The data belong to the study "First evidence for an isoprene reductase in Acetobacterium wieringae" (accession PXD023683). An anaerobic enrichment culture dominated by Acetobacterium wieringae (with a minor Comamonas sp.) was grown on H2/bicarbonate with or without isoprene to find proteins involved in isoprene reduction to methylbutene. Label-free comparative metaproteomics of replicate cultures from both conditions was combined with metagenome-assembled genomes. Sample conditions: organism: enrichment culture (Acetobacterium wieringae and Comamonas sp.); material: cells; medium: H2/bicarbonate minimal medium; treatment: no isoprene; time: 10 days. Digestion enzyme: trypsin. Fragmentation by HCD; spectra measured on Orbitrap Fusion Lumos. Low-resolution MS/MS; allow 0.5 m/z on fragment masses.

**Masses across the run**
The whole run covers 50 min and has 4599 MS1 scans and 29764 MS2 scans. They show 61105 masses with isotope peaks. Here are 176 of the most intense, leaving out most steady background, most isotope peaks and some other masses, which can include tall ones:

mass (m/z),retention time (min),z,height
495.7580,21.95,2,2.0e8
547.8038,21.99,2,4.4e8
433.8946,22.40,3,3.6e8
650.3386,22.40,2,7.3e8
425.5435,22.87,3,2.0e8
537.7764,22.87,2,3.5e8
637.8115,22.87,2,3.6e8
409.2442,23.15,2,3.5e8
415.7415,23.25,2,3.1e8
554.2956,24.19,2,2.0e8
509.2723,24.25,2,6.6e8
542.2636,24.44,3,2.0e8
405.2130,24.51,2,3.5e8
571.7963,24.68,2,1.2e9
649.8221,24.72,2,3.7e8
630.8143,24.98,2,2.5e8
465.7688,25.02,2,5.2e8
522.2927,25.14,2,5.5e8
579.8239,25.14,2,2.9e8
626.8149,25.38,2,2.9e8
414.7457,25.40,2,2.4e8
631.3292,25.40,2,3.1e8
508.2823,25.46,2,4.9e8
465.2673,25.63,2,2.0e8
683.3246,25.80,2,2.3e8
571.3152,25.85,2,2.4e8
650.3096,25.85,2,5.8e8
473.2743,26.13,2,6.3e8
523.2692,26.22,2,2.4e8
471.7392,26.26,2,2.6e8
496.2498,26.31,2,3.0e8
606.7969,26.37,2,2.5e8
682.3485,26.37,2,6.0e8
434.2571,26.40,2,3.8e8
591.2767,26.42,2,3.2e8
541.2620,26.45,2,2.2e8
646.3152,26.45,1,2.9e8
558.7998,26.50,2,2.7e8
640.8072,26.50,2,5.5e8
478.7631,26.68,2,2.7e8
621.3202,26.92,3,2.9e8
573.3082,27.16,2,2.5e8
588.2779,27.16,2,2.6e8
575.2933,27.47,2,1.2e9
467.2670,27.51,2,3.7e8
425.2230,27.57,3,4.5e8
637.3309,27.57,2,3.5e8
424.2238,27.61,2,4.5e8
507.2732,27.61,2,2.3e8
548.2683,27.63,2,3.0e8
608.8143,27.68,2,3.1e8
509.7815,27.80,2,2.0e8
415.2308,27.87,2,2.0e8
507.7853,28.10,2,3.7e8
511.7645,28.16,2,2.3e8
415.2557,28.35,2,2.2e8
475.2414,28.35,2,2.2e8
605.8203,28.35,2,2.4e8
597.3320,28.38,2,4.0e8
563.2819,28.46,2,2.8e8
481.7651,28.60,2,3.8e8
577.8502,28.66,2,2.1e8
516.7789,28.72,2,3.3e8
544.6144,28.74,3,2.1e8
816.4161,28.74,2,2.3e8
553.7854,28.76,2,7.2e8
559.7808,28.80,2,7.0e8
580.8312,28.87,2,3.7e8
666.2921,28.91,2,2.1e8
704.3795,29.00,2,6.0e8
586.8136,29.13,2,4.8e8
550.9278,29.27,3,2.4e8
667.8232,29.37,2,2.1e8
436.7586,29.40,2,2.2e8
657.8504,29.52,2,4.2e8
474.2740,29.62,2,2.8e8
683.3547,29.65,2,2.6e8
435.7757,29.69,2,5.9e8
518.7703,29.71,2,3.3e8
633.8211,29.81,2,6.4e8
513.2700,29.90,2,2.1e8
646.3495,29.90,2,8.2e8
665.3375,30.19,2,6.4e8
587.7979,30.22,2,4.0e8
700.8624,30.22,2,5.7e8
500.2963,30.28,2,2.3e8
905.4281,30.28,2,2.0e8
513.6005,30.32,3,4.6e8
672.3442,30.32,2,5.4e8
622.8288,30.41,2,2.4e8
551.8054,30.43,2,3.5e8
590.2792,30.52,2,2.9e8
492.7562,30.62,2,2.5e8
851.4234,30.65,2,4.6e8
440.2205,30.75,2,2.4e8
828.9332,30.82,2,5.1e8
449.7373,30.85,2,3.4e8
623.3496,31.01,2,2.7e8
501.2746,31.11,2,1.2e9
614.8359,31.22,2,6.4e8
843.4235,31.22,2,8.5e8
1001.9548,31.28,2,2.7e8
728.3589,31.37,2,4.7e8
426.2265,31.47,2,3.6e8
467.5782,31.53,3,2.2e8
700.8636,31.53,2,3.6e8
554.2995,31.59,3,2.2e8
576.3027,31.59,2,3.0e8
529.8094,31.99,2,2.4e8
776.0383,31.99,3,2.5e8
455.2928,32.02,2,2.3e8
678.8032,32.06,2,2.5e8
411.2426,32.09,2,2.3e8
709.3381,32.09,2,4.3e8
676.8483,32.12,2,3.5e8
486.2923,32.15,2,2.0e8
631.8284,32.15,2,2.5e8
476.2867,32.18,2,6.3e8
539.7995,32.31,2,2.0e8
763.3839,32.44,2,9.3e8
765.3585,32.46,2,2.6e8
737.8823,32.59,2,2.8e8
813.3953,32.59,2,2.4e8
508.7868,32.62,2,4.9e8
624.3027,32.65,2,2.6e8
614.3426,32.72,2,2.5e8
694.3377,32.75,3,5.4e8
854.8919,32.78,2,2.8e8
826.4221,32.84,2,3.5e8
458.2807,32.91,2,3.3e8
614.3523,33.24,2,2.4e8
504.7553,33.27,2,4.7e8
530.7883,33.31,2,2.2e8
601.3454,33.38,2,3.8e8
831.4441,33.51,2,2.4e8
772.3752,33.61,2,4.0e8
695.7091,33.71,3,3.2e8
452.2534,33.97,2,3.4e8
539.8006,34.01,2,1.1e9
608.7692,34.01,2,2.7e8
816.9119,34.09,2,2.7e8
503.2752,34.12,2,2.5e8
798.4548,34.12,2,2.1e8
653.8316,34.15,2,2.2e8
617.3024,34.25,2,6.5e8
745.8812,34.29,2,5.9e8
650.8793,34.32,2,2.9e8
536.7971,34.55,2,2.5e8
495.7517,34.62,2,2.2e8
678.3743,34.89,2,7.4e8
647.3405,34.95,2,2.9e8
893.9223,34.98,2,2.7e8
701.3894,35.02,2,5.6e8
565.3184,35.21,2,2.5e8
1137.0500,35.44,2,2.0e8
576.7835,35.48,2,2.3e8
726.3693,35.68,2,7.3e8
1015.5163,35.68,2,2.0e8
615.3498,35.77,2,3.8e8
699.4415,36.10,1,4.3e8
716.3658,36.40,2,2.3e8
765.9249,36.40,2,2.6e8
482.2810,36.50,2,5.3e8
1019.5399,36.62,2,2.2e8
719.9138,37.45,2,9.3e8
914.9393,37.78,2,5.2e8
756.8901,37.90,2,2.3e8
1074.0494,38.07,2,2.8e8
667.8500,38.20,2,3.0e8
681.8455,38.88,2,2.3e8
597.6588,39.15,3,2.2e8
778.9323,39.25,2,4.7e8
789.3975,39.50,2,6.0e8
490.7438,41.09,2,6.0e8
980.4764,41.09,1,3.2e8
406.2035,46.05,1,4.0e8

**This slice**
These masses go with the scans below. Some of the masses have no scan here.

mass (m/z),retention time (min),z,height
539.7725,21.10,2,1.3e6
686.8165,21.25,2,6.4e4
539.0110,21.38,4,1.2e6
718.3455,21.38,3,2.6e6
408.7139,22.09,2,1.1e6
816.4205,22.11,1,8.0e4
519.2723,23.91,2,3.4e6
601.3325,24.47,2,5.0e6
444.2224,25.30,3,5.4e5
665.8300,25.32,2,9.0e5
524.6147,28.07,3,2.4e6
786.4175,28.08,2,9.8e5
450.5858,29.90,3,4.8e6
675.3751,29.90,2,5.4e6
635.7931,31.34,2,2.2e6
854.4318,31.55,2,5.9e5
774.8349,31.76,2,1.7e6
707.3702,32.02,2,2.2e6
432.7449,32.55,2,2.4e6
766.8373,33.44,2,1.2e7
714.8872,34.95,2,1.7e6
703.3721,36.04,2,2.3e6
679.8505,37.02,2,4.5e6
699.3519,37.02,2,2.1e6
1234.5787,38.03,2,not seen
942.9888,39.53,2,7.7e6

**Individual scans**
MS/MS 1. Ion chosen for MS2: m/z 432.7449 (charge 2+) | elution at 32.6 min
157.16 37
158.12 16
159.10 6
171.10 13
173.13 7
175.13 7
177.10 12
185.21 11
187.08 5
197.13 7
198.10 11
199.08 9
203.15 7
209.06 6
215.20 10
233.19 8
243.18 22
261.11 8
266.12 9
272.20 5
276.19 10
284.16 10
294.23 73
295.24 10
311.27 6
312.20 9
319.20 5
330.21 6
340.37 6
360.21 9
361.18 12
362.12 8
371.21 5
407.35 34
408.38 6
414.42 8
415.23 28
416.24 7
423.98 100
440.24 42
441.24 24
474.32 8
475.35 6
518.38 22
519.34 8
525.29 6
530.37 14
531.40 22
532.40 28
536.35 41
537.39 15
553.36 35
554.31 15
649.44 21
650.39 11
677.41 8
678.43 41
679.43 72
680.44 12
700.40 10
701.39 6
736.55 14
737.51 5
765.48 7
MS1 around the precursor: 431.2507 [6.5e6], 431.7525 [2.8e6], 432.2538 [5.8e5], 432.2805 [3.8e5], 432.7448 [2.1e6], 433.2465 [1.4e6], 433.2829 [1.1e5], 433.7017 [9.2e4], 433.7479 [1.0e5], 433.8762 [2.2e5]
Peak labels: 294.23 is y2, 407.35 is y3, 536.35 is y4, 649.44 is y5, 736.55 is y6, 276.19 is y2-H2O, 518.38 is y4-H2O, 198.10 is b2-H2O, 311.27 is b3-H2O, 312.20 is b3-NH3, 440.24 is b4-H2O, 553.36 is b5-H2O, 700.40 is b6-H2O, 423.98 is precursor-H2O(2+), 408.38 is y3 isotope, 537.39 is y4 isotope, 650.39 is y5 isotope, 737.51 is y6 isotope
Possible sequences:
* QSLEIFK (very likely)

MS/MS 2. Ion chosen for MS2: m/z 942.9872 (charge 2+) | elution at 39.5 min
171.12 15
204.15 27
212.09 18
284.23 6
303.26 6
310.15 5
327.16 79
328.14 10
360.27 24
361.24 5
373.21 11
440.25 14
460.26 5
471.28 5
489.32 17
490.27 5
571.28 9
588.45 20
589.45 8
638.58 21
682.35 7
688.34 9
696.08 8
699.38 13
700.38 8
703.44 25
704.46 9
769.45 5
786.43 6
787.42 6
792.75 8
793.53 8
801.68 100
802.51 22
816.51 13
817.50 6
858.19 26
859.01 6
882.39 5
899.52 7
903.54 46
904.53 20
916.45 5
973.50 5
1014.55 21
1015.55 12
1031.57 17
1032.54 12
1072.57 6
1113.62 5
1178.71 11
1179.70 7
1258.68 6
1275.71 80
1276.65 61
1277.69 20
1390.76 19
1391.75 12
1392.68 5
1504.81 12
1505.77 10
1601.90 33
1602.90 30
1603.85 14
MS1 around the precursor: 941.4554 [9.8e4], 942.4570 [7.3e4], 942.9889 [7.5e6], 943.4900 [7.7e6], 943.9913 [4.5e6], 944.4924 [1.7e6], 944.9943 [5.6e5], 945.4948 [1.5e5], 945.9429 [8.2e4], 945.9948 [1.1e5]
Peak labels: 204.15 is y2, 303.26 is y3, 360.27 is y4, 489.32 is y5, 588.45 is y6, 703.44 is y7, 816.51 is y8, 903.54 is y9, 1031.57 is y10, 1178.71 is y11, 1275.71 is y12, 638.58 is y12(2+), 1390.76 is y13, 696.08 is y13(2+), 1504.81 is y14, 1601.90 is y15, 801.68 is y15(2+), 858.19 is y16(2+), 171.12 is b2, 284.23 is b3, 471.28 is y5-H2O, 571.28 is y6-NH3, 1014.55 is y10-NH3, 1258.68 is y12-NH3, 361.24 is y4 isotope, 490.27 is y5 isotope, 589.45 is y6 isotope, 704.46 is y7 isotope, 817.50 is y8 isotope, 904.53 is y9 isotope, 1015.55 is y10-NH3 isotope, 1032.54 is y10 isotope, 1179.70 is y11 isotope, 1276.65 is y12 isotope, 1391.75 is y13 isotope, 1505.77 is y14 isotope, 1602.90 is y15 isotope
Possible sequences:
* GILPNDPFQSIDVEGVGK (near certain)

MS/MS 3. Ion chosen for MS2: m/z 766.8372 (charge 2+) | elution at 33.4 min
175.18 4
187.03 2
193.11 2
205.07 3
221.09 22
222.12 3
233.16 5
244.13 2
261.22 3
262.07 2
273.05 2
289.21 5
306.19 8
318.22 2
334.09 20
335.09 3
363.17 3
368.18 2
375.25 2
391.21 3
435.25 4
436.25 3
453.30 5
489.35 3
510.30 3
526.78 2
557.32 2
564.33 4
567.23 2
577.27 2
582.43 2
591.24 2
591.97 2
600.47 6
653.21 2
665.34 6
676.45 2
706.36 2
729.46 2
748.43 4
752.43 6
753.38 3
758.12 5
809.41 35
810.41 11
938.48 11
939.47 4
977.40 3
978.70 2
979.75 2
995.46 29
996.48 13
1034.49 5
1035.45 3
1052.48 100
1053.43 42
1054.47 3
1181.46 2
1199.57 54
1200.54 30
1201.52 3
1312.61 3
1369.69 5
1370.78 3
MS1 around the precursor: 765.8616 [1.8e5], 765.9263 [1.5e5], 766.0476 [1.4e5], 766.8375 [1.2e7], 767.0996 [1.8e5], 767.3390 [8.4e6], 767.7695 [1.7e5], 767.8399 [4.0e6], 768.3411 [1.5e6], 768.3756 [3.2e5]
Peak labels: 175.18 is y1, 435.25 is y3, 564.33 is y4, 665.34 is y5, 752.43 is y6, 809.41 is y7, 938.48 is y8, 995.46 is y9, 1052.48 is y10, 1199.57 is y11, 600.47 is y11(2+), 1312.61 is y12, 1369.69 is y13, 221.09 is b2, 334.09 is b3, 289.21 is y2-NH3, 977.40 is y9-H2O, 1034.49 is y10-H2O, 1181.46 is y11-H2O, 706.36 is b7-H2O, 193.11 is a2, 453.30 is a4, 510.30 is a5, 810.41 is y7 isotope, 939.47 is y8 isotope, 996.48 is y9 isotope, 1053.43 is y10 isotope, 1200.54 is y11 isotope, 1370.78 is y13 isotope
Possible sequences:
* YGLFGGEGSTEEMR (near certain)

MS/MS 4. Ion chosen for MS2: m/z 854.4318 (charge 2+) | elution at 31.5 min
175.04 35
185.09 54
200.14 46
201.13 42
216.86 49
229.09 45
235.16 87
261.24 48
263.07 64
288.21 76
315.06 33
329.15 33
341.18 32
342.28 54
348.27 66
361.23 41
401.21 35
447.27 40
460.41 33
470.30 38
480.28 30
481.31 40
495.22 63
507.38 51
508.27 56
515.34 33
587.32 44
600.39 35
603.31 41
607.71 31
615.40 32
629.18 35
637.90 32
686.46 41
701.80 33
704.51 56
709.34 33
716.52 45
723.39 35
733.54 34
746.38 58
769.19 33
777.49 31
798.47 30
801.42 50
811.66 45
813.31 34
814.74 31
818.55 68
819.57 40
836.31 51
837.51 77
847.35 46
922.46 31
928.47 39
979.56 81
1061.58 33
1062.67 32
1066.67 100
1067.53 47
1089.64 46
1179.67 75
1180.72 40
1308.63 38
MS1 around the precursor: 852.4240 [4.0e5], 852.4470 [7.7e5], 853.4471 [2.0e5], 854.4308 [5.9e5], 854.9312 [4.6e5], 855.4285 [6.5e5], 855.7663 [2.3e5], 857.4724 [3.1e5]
Peak labels: 261.24 is y2, 603.31 is y5, 704.51 is y6, 818.55 is y7, 1089.64 is y10, 263.07 is b2, 777.49 is b7, 235.16 is a2, 348.27 is a3, 819.57 is y7 isotope
Possible sequences:
* YVLENGTINTNLN[+0.9840]NK (likely)
* YVLENGTINTN[+0.9840]LNNK (long shot)
* YVLENGTINTNLNN[+0.9840]K (long shot)
Localization is not certain.

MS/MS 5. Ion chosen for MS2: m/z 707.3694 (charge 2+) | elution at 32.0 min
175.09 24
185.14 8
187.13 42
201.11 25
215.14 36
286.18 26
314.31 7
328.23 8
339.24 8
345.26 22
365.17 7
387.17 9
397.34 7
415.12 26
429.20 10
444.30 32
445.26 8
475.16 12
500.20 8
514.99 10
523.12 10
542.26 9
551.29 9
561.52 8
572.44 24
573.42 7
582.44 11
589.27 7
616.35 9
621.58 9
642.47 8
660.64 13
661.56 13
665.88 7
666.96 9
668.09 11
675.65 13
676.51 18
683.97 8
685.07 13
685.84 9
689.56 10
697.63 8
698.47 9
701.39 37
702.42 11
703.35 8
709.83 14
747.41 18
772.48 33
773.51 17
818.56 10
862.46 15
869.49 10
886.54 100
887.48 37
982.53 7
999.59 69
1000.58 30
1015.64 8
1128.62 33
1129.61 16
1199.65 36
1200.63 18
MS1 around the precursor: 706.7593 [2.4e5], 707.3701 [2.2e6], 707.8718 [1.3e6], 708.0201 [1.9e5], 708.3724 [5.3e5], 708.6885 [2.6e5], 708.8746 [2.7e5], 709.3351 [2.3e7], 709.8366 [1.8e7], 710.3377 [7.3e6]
Peak labels: 175.09 is y1, 345.26 is y3, 444.30 is y4, 572.44 is y5, 701.39 is y6, 772.48 is y7, 886.54 is y8, 999.59 is y9, 1128.62 is y10, 1199.65 is y11, 215.14 is b2, 286.18 is b3, 415.12 is b4, 642.47 is b6, 328.23 is y3-NH3, 869.49 is y8-NH3, 982.53 is y9-NH3, 397.34 is b4-H2O, 187.13 is a2, 387.17 is a4, 698.47 is precursor-H2O(2+), 445.26 is y4 isotope, 573.42 is y5 isotope, 702.42 is y6 isotope, 773.51 is y7 isotope, 887.48 is y8 isotope, 1000.58 is y9 isotope, 1129.61 is y10 isotope, 1200.63 is y11 isotope
Possible sequences:
* DVAELNAEQVGIR (near certain)

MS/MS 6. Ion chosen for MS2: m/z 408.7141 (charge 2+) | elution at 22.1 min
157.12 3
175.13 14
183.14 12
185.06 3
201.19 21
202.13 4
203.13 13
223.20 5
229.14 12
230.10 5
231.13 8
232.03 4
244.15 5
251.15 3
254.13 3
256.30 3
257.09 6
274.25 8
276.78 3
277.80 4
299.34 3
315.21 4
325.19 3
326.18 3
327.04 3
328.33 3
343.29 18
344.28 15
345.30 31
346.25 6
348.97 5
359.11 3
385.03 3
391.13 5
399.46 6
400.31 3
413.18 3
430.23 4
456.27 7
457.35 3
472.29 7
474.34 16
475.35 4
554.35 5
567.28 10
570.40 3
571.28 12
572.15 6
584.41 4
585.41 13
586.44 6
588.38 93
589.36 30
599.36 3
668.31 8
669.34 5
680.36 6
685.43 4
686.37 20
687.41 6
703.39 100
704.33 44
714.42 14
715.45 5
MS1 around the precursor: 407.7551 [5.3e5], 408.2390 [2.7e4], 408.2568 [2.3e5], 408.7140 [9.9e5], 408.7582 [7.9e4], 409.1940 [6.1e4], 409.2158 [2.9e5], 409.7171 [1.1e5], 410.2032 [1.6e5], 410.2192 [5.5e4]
Peak labels: 175.13 is y1, 274.25 is y2, 345.30 is y3, 474.34 is y4, 588.38 is y5, 703.39 is y6, 229.14 is b2, 343.29 is b3, 472.29 is b4, 157.12 is y1-H2O, 570.40 is y5-H2O, 571.28 is y5-NH3, 685.43 is y6-H2O, 686.37 is y6-NH3, 325.19 is b3-H2O, 201.19 is a2, 315.21 is a3, 475.35 is y4 isotope, 589.36 is y5 isotope, 687.41 is y6-NH3 isotope, 704.33 is y6 isotope
Possible sequences:
* LDNEAVR (near certain)

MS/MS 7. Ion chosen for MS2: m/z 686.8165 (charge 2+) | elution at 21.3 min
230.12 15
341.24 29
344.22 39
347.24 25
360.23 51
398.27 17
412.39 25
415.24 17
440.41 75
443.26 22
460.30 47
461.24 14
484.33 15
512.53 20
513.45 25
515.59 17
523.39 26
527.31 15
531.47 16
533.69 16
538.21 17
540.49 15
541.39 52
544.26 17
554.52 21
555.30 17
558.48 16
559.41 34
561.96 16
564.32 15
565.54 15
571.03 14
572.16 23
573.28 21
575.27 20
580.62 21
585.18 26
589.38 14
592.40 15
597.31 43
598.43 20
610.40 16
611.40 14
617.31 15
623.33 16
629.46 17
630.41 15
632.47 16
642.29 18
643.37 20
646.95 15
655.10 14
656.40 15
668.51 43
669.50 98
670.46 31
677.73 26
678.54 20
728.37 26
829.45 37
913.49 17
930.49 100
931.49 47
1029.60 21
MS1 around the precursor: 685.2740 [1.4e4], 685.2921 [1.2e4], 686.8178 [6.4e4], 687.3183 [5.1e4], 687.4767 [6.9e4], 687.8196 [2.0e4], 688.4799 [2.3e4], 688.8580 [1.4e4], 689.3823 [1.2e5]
Peak labels: 460.30 is y4, 597.31 is y5, 728.37 is y6, 829.45 is y7, 930.49 is y8, 1029.60 is y9, 629.46 is y12(2+), 230.12 is b3, 344.22 is b4, 443.26 is b5, 544.26 is b6, 415.24 is a5 or y7(2+), 913.49 is b9 or y8-NH3, 677.73 is precursor-H2O(2+), 461.24 is y4 isotope, 598.43 is y5 isotope, 931.49 is y8 isotope
Possible sequences:
* DGGNVTTMHNAQK (near certain)

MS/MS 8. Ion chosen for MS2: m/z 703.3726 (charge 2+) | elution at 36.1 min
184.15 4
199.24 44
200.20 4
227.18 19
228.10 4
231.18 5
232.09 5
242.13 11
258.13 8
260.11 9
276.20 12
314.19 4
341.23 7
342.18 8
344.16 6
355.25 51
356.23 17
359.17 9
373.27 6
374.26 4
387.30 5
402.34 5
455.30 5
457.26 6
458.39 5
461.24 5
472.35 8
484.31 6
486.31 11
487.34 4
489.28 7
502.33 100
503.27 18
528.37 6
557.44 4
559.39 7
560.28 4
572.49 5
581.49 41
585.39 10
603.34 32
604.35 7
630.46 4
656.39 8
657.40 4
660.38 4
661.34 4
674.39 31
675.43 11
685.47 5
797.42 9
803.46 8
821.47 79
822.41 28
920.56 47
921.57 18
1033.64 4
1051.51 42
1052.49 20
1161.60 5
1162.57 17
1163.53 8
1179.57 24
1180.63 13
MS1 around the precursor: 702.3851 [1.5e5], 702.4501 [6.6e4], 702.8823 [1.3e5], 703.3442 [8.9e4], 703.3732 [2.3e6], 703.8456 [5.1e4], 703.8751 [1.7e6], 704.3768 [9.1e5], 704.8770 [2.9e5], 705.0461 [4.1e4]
Peak labels: 276.20 is y2, 502.33 is y4, 603.34 is y5, 674.39 is y6, 821.47 is y7, 920.56 is y8, 1051.51 is y9, 1179.57 is y10, 227.18 is b2, 355.25 is b3, 486.31 is b4, 585.39 is b5, 803.46 is b7, 258.13 is y2-H2O, 387.30 is y3-H2O, 484.31 is y4-H2O, 656.39 is y6-H2O, 1033.64 is y9-H2O, 1161.60 is y10-H2O, 1162.57 is y10-NH3, 581.49 is y10-H2O(2+), 199.24 is a2, 557.44 is a5, 356.23 is b3 isotope, 487.34 is b4 isotope, 503.27 is y4 isotope, 604.35 is y5 isotope, 675.43 is y6 isotope, 822.41 is y7 isotope, 921.57 is y8 isotope, 1052.49 is y9 isotope, 1163.53 is y10-NH3 isotope, 1180.63 is y10 isotope
Possible sequences:
* LIQMVFATPEEK (near certain)

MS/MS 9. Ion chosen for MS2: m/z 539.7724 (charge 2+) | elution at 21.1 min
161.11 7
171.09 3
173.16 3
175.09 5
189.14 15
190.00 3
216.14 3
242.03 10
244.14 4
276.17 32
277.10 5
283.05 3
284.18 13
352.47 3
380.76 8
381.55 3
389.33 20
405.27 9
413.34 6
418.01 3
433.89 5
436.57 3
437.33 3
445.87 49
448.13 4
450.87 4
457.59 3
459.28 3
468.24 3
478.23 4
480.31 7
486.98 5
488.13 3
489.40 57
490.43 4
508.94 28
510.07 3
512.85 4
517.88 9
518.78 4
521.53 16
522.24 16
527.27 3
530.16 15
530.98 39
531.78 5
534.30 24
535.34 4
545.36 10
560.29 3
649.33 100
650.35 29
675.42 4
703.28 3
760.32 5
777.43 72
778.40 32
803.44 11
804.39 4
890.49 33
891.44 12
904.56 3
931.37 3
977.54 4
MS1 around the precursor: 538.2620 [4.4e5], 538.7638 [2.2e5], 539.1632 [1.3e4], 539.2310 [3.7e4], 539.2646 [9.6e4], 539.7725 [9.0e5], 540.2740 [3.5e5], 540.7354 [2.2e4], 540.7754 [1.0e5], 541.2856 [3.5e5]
Peak labels: 175.09 is y1, 276.17 is y2, 405.27 is y3, 534.30 is y4, 649.33 is y5, 777.43 is y6, 389.33 is y6(2+), 890.49 is y7, 445.87 is y7(2+), 977.54 is y8, 489.40 is y8(2+), 189.14 is b2, 545.36 is b5, 803.44 is b7, 904.56 is b8, 760.32 is y6-NH3, 171.09 is b2-H2O, 284.18 is b3-H2O, 413.34 is b4-NH3, 527.27 is b5-H2O, 161.11 is a2, 530.98 is precursor-H2O(2+), 535.34 is y4 isotope, 650.35 is y5 isotope, 778.40 is y6 isotope, 804.39 is b7 isotope, 891.44 is y7 isotope
Possible sequences:
* TSLKDEETR (near certain)

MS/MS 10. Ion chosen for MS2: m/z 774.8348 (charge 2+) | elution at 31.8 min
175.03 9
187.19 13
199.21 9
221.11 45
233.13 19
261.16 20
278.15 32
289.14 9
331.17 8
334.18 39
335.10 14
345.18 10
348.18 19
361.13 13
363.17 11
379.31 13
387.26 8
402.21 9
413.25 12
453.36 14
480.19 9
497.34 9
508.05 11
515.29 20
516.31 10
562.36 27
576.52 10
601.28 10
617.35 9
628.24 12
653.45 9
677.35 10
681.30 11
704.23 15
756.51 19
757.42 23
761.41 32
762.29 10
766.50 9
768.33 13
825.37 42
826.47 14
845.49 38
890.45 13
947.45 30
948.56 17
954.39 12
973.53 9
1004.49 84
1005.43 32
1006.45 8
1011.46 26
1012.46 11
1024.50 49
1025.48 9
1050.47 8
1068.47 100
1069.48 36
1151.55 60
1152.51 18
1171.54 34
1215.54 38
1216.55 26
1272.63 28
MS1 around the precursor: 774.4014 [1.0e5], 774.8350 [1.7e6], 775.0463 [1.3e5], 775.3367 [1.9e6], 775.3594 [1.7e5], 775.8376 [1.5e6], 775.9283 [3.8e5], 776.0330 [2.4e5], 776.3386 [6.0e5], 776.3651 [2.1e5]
Compared with scan 3, the neutral mass is about 16.00 Da heavier. Shared peaks include scan 3's b2, b3 and y1. Shifted by that mass: scan 3's y5 to 681.30, y6 to 768.33, y7 to 825.37, y8 to 954.39, y9 to 1011.46.
Peak labels: 175.03 is y1, 681.30 is y5, 768.33 is y6, 825.37 is y7, 413.25 is y7(2+), 954.39 is y8, 1011.46 is y9, 1068.47 is y10, 1215.54 is y11, 221.11 is b2, 334.18 is b3, 1050.47 is y10-H2O, 453.36 is a4, 826.47 is y7 isotope, 1012.46 is y9 isotope, 1069.48 is y10 isotope, 1216.55 is y11 isotope
Possible sequences:
* YGLFGGEGSTEEM[+15.9949]R (near certain)

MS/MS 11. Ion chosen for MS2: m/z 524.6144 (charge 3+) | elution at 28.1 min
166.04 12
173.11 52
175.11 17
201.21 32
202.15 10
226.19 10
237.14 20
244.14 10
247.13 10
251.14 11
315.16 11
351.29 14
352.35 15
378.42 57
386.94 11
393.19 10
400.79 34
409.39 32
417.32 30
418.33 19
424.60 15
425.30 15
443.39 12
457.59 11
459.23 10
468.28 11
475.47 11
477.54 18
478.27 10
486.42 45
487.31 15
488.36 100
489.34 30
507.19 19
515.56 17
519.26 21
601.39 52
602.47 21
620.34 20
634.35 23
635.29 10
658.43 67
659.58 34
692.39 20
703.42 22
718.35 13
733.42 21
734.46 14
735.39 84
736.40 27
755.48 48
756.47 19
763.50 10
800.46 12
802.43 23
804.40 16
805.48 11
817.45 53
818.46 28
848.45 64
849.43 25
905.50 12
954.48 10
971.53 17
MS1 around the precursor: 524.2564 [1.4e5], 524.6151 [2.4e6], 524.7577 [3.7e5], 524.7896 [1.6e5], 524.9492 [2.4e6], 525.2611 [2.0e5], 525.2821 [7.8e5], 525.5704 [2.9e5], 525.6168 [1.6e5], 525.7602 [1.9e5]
Peak labels: 175.11 is y1, 417.32 is y3, 488.36 is y4, 601.39 is y5, 658.43 is y6, 755.48 is y7, 378.42 is y7(2+), 237.14 is b2, 703.42 is b6, 352.35 is b6(2+), 817.45 is b7, 409.39 is b7(2+), 971.53 is b9, 486.42 is b9(2+), 489.34 is y4 isotope, 602.47 is y5 isotope, 659.58 is y6 isotope, 756.47 is y7 isotope, 818.46 is b7 isotope
Possible sequences:
* VHLHTDNPGLALER (near certain)

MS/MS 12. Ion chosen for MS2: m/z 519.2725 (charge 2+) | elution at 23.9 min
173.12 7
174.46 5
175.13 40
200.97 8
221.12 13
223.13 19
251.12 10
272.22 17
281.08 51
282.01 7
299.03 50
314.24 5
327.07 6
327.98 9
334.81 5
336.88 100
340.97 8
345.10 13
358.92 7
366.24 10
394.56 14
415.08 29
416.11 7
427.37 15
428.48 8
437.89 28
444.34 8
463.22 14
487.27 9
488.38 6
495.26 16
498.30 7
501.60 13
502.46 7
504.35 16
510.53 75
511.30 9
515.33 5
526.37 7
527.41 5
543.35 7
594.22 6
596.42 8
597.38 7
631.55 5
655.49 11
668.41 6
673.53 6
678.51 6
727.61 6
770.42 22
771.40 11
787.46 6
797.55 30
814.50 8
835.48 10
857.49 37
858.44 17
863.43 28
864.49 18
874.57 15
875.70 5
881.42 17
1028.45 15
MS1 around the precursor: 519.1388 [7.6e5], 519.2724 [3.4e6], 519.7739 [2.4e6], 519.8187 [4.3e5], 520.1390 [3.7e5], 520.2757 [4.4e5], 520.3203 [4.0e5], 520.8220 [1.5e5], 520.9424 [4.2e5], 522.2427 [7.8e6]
Peak labels: 175.13 is y1, 444.34 is y3, 543.35 is y4, 272.22 is y4(2+), 336.88 is y5(2+), 787.46 is y6, 394.56 is y6(2+), 874.57 is y7, 437.89 is y7(2+), 251.12 is b2, 366.24 is b3, 495.26 is b4, 594.22 is b5, 863.43 is b7, 314.24 is y2-NH3, 427.37 is y3-NH3, 526.37 is y4-NH3, 655.49 is y5-NH3, 770.42 is y6-NH3, 857.49 is y7-NH3, 223.13 is a2, 510.53 is precursor-H2O(2+), 771.40 is y6-NH3 isotope, 858.44 is y7-NH3 isotope, 864.49 is b7 isotope, 875.70 is y7 isotope
Possible sequences:
* YSDEVIRR (near certain)

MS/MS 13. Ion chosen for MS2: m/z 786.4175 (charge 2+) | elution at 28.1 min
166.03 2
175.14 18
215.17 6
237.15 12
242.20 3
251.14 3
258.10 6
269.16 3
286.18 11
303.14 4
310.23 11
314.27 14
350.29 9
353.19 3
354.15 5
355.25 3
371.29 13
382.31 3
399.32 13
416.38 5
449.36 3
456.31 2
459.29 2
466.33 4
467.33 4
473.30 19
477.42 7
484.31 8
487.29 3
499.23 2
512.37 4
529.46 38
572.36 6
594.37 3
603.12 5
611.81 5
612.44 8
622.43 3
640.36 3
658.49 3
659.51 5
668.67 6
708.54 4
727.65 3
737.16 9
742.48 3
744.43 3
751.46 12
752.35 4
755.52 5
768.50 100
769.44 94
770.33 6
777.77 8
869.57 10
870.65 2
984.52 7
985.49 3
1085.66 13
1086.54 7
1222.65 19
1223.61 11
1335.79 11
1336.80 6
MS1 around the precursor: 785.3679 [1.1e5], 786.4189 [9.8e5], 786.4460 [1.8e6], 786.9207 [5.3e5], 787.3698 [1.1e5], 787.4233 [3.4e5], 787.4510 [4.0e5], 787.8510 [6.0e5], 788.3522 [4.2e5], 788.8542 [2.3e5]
Same neutral mass as scan 11, in a different charge state and at about the same time. The peaks in common include scan 11's b2, y1, y6 and y7.
Peak labels: 175.14 is y1, 658.49 is y6, 755.52 is y7, 869.57 is y8, 984.52 is y9, 1085.66 is y10, 1222.65 is y11, 611.81 is y11(2+), 1335.79 is y12, 737.16 is y13(2+), 237.15 is b2, 350.29 is b3, 487.29 is b4, 286.18 is y2-H2O, 399.32 is y3-H2O, 640.36 is y6-H2O, 459.29 is a4, 870.65 is y8 isotope, 985.49 is y9 isotope, 1086.54 is y10 isotope, 1223.61 is y11 isotope, 1336.80 is y12 isotope
Possible sequences:
* VHLHTDNPGLALER (near certain)

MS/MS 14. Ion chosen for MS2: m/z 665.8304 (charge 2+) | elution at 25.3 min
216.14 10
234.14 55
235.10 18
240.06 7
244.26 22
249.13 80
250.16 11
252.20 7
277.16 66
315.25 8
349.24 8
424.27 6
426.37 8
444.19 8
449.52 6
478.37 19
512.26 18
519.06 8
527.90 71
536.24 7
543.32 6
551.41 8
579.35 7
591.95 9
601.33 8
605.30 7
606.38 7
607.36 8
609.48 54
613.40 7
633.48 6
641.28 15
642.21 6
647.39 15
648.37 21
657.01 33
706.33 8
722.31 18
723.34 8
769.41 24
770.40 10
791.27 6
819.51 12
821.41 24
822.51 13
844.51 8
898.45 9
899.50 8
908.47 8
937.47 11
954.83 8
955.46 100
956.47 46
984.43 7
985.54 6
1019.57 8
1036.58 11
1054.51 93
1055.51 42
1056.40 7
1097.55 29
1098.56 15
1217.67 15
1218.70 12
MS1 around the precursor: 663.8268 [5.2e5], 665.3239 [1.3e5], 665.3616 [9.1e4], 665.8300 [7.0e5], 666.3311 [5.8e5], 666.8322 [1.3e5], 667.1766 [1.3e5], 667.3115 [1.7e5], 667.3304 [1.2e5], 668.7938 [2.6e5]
Peak labels: 234.14 is y2, 349.24 is y3, 512.26 is y4, 641.28 is y5, 769.41 is y6, 898.45 is y7, 955.46 is y8, 478.37 is y8(2+), 1054.51 is y9, 527.90 is y9(2+), 1217.67 is y10, 609.48 is y10(2+), 277.16 is b2, 819.51 is b7, 1097.55 is b9, 216.14 is y2-H2O, 937.47 is y8-H2O, 1036.58 is y9-H2O, 249.13 is a2, 657.01 is precursor-H2O(2+), 642.21 is y5 isotope, 770.40 is y6 isotope, 956.47 is y8 isotope, 1055.51 is y9 isotope, 1098.56 is b9 isotope, 1218.70 is y10 isotope
Possible sequences:
* LYVGEKEYDSK (near certain)

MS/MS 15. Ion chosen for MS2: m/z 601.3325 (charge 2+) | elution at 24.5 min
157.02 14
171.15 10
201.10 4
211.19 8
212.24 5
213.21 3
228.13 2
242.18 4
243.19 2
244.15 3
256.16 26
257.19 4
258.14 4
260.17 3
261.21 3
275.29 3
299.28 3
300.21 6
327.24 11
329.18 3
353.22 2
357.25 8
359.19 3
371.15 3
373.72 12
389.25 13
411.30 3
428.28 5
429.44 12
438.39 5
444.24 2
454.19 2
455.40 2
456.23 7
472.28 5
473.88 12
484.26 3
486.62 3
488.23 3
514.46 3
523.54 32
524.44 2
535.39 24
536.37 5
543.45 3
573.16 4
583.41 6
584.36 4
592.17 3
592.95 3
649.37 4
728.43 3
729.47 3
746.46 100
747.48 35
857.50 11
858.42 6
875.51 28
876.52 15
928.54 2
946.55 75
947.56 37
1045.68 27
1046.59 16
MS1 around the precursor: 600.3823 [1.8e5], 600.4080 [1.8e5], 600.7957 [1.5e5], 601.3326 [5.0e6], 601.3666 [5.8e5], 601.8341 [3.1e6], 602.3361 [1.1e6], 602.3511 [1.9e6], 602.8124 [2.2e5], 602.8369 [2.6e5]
Peak labels: 275.29 is y2, 535.39 is y4, 746.46 is y6, 373.72 is y6(2+), 875.51 is y7, 946.55 is y8, 473.88 is y8(2+), 1045.68 is y9, 523.54 is y9(2+), 157.02 is b2, 256.16 is b3, 327.24 is b4, 456.23 is b5, 258.14 is y2-NH3, 728.43 is y6-H2O, 729.47 is y6-NH3, 857.50 is y7-H2O, 429.44 is y7-H2O(2+), 928.54 is y8-H2O, 228.13 is a3, 299.28 is a4, 428.28 is a5, 536.37 is y4 isotope, 747.48 is y6 isotope, 876.52 is y7 isotope, 947.56 is y8 isotope, 1046.59 is y9 isotope
Possible sequences:
* GVVAEPNPYKK (near certain)

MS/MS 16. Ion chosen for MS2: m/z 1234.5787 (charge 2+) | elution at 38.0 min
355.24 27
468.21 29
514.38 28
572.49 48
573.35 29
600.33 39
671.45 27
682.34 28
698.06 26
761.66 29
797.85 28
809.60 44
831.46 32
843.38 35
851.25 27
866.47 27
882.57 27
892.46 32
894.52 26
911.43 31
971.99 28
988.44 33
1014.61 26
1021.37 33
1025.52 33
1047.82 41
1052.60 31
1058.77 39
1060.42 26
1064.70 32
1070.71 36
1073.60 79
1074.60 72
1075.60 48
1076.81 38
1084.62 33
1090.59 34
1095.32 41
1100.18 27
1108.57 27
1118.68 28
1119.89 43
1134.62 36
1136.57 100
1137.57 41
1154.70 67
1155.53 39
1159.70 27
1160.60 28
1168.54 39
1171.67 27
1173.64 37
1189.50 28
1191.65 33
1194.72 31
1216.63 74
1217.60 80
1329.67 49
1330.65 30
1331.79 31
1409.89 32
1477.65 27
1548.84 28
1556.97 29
Peak labels: no assignments
Possible sequences: not identified

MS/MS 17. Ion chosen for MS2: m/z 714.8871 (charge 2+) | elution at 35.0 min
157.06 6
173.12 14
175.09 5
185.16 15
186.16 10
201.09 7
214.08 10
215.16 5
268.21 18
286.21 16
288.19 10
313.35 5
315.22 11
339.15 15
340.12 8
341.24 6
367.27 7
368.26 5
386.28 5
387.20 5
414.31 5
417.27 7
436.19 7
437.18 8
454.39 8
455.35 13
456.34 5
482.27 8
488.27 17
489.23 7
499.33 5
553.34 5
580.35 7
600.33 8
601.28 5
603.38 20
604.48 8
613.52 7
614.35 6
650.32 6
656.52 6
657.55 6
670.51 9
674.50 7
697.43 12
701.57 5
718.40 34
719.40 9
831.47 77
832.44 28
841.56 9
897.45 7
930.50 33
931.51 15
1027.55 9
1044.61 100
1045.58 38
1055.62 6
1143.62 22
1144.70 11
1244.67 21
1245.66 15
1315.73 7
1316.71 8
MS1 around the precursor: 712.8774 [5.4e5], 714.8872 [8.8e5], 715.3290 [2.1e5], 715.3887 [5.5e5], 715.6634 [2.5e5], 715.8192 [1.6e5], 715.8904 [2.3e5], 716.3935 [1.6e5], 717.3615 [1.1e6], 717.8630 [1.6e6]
Peak labels: 175.09 is y1, 288.19 is y2, 417.27 is y3, 488.27 is y4, 603.38 is y5, 718.40 is y6, 831.47 is y7, 930.50 is y8, 1044.61 is y9, 1143.62 is y10, 1244.67 is y11, 1315.73 is y12, 185.16 is b2, 286.21 is b3, 499.33 is b5, 1027.55 is y9-NH3, 268.21 is b3-H2O, 367.27 is b4-H2O, 482.27 is b5-NH3, 580.35 is b6-H2O, 489.23 is y4 isotope, 604.48 is y5 isotope, 719.40 is y6 isotope, 832.44 is y7 isotope, 931.51 is y8 isotope, 1045.58 is y9 isotope, 1144.70 is y10 isotope, 1245.66 is y11 isotope
Possible sequences:
* IATVNVLDDAEIR (near certain)

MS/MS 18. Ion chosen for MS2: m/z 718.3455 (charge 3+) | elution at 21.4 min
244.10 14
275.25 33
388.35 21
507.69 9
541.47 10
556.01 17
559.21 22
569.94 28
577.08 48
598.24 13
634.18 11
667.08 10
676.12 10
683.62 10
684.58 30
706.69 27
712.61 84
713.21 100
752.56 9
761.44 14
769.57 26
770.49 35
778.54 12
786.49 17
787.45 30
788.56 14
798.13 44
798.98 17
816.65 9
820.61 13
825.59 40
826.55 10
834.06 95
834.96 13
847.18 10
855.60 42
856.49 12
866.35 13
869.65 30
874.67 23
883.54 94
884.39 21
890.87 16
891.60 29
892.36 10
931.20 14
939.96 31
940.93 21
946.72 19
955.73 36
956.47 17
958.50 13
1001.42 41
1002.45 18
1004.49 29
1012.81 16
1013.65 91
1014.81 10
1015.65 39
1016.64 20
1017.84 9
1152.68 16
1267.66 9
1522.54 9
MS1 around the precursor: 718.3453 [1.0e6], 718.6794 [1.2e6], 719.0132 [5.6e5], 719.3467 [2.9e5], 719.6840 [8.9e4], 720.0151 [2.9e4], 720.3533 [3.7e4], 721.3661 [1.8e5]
Peak labels: 275.25 is y2, 388.35 is y3, 786.49 is y7, 958.50 is y9, 1015.65 is y10, 1152.68 is y11, 577.08 is y11(2+), 1267.66 is y12, 634.18 is y12(2+), 798.13 is y16(2+), 855.60 is y17(2+), 890.87 is y18(2+), 955.73 is y19(2+), 1012.81 is y20(2+), 244.10 is b2, 559.21 is b5, 787.45 is b8, 1001.42 is b10, 569.94 is b11(2+), 713.21 is b15(2+), 834.06 is b17(2+), 883.54 is b18(2+), 939.96 is b19(2+), 946.72 is y19-H2O(2+), 598.24 is b12(2+) or b6-H2O, 769.57 is y15(2+) or y7-NH3, 712.61 is precursor-H2O(3+), 788.56 is b8 isotope, 1002.45 is b10 isotope, 1016.64 is y10 isotope
Possible sequences:
* KDEADGGNVDHGGDGNQVIKK (near certain)

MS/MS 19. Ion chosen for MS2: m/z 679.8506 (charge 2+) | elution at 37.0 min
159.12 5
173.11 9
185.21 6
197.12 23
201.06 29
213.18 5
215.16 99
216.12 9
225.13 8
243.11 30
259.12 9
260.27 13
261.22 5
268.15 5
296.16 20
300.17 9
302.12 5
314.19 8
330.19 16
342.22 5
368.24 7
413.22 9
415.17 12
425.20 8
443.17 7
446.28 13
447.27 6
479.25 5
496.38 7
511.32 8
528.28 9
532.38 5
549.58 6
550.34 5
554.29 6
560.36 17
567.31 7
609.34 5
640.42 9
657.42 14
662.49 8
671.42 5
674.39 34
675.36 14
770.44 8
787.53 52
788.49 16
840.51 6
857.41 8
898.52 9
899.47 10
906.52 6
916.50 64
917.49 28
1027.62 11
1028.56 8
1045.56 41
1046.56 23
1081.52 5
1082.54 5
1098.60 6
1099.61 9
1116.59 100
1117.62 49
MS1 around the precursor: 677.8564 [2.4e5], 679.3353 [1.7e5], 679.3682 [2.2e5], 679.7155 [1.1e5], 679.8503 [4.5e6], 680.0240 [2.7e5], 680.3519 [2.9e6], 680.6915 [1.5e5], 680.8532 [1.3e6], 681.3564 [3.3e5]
Peak labels: 260.27 is y2, 446.28 is y3, 560.36 is y4, 674.39 is y5, 787.53 is y6, 916.50 is y7, 1045.56 is y8, 1116.59 is y9, 243.11 is b2, 314.19 is b3, 443.17 is b4, 770.44 is y6-NH3, 898.52 is y7-H2O, 899.47 is y7-NH3, 1027.62 is y8-H2O, 1098.60 is y9-H2O, 225.13 is b2-H2O, 296.16 is b3-H2O, 425.20 is b4-H2O, 554.29 is b5-H2O, 1081.52 is b9-H2O, 215.16 is a2, 415.17 is a4, 657.42 is a6 or y5-NH3, 1099.61 is b9 or y9-NH3, 159.12 is immonium W, 675.36 is y5 isotope, 788.49 is y6 isotope, 917.49 is y7 isotope, 1046.56 is y8 isotope, 1117.62 is y9 isotope
Possible sequences:
* EIAEELNNWIK (near certain)

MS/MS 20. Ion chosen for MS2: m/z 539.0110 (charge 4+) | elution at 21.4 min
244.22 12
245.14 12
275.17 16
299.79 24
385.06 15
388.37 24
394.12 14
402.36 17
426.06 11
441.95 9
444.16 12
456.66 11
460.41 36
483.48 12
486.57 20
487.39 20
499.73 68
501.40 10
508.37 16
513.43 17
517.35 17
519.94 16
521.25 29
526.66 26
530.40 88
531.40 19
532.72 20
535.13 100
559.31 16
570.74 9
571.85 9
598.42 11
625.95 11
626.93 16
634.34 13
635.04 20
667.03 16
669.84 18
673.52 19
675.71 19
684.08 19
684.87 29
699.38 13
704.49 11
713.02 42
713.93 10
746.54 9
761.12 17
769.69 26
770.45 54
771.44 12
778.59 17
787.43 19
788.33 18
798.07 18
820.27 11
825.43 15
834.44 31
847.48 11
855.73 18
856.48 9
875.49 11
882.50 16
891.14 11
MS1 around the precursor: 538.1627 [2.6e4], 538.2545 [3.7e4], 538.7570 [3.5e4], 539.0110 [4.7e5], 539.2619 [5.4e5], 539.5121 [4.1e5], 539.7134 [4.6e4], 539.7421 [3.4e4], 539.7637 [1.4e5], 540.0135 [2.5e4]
The same neutral mass as scan 18, in a different charge state and at about the same time. Shared peaks include that scan's b8, b15(2+), y2, y3, y12(2+), y16(2+), y17(2+) and y18(2+).
Peak labels: 275.17 is y2, 388.37 is y3, 487.39 is y4, 508.37 is y10(2+), 634.34 is y12(2+), 684.08 is y13(2+), 798.07 is y16(2+), 855.73 is y17(2+), 891.14 is y18(2+), 244.22 is b2, 559.31 is b5, 787.43 is b8, 501.40 is b10(2+), 626.93 is b13(2+), 713.02 is b15(2+), 444.16 is b4 or b9(2+)
Possible sequences:
* KDEADGGNVDHGGDGNQVIKK (near certain)

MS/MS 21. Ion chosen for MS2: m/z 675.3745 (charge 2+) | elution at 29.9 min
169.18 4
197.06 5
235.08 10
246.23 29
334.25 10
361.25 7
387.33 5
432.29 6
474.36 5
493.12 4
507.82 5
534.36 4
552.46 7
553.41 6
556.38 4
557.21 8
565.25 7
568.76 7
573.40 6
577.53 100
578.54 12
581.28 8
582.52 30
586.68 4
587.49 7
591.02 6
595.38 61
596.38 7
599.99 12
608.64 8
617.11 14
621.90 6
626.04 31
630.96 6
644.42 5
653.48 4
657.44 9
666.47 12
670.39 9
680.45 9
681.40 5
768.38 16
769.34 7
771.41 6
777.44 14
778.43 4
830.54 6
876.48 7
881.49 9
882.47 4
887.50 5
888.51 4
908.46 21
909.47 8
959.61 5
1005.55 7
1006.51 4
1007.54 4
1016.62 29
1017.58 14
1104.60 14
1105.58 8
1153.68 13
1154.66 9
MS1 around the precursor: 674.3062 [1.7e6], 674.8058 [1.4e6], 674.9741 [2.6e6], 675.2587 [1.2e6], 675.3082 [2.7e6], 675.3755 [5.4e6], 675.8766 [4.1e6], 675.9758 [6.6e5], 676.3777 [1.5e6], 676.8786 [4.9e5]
Peak labels: 246.23 is y2, 361.25 is y3, 474.36 is y4, 573.40 is y5, 830.54 is y8, 959.61 is y9, 1016.62 is y10, 1153.68 is y11, 577.53 is y11(2+), 626.04 is y12(2+), 197.06 is b2, 334.25 is b3, 777.44 is b8, 876.48 is b9, 1104.60 is b11, 556.38 is y5-NH3, 617.11 is y12-H2O(2+), 169.18 is a2, 666.47 is precursor-H2O(2+), 778.43 is b8 isotope, 1017.58 is y10 isotope, 1105.58 is b11 isotope, 1154.66 is y11 isotope
Possible sequences:
* VPHGESGIVLDVK (near certain)

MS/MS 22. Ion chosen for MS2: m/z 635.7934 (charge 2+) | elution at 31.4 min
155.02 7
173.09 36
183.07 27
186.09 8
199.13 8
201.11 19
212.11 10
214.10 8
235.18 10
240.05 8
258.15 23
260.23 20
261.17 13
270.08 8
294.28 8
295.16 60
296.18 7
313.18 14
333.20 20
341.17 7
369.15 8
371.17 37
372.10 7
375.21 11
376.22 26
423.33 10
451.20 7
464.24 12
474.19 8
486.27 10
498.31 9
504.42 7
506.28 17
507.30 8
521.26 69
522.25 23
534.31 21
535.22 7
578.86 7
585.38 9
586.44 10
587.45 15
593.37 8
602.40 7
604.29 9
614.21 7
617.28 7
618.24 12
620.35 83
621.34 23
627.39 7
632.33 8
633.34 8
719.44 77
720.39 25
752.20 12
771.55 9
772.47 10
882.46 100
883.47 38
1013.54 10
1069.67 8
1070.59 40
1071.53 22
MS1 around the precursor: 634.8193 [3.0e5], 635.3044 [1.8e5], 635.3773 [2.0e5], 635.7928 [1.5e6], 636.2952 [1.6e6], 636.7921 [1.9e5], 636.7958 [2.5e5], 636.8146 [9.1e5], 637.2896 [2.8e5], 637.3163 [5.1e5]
Peak labels: 333.20 is y3, 464.24 is y4, 521.26 is y5, 620.35 is y6, 719.44 is y7, 882.46 is y8, 1013.54 is y9, 1070.59 is y10, 201.11 is b2, 258.15 is b3, 602.40 is y6-H2O, 183.07 is b2-H2O, 240.05 is b3-H2O, 371.17 is b4-H2O, 534.31 is b5-H2O, 633.34 is b6-H2O, 173.09 is a2, 372.10 is b4-H2O isotope, 522.25 is y5 isotope, 621.34 is y6 isotope, 720.39 is y7 isotope, 883.47 is y8 isotope, 1071.53 is y10 isotope
Possible sequences:
* EAGMYVVGMGEK (near certain)

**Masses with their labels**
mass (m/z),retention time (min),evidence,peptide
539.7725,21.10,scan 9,TSLKDEETR
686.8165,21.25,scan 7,DGGNVTTMHNAQK
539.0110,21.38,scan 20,KDEADGGNVDHGGDGNQVIKK
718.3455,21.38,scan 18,KDEADGGNVDHGGDGNQVIKK
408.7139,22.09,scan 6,LDNEAVR
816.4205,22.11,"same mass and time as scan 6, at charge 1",LDNEAVR
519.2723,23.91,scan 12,YSDEVIRR
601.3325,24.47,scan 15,GVVAEPNPYKK
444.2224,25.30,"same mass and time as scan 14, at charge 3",LYVGEKEYDSK
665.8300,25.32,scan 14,LYVGEKEYDSK
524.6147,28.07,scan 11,VHLHTDNPGLALER
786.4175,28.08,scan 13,VHLHTDNPGLALER
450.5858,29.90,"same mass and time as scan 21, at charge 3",VPHGESGIVLDVK
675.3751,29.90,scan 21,VPHGESGIVLDVK
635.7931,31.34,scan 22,EAGMYVVGMGEK
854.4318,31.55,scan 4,YVLENGTINTNLN[+0.9840]NK (site uncertain)
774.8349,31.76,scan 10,YGLFGGEGSTEEM[+15.9949]R
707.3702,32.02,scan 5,DVAELNAEQVGIR
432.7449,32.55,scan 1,QSLEIFK
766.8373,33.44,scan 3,YGLFGGEGSTEEMR
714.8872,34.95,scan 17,IATVNVLDDAEIR
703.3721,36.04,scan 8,LIQMVFATPEEK
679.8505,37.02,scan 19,EIAEELNNWIK
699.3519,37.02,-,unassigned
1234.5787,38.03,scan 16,unassigned
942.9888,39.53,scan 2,GILPNDPFQSIDVEGVGK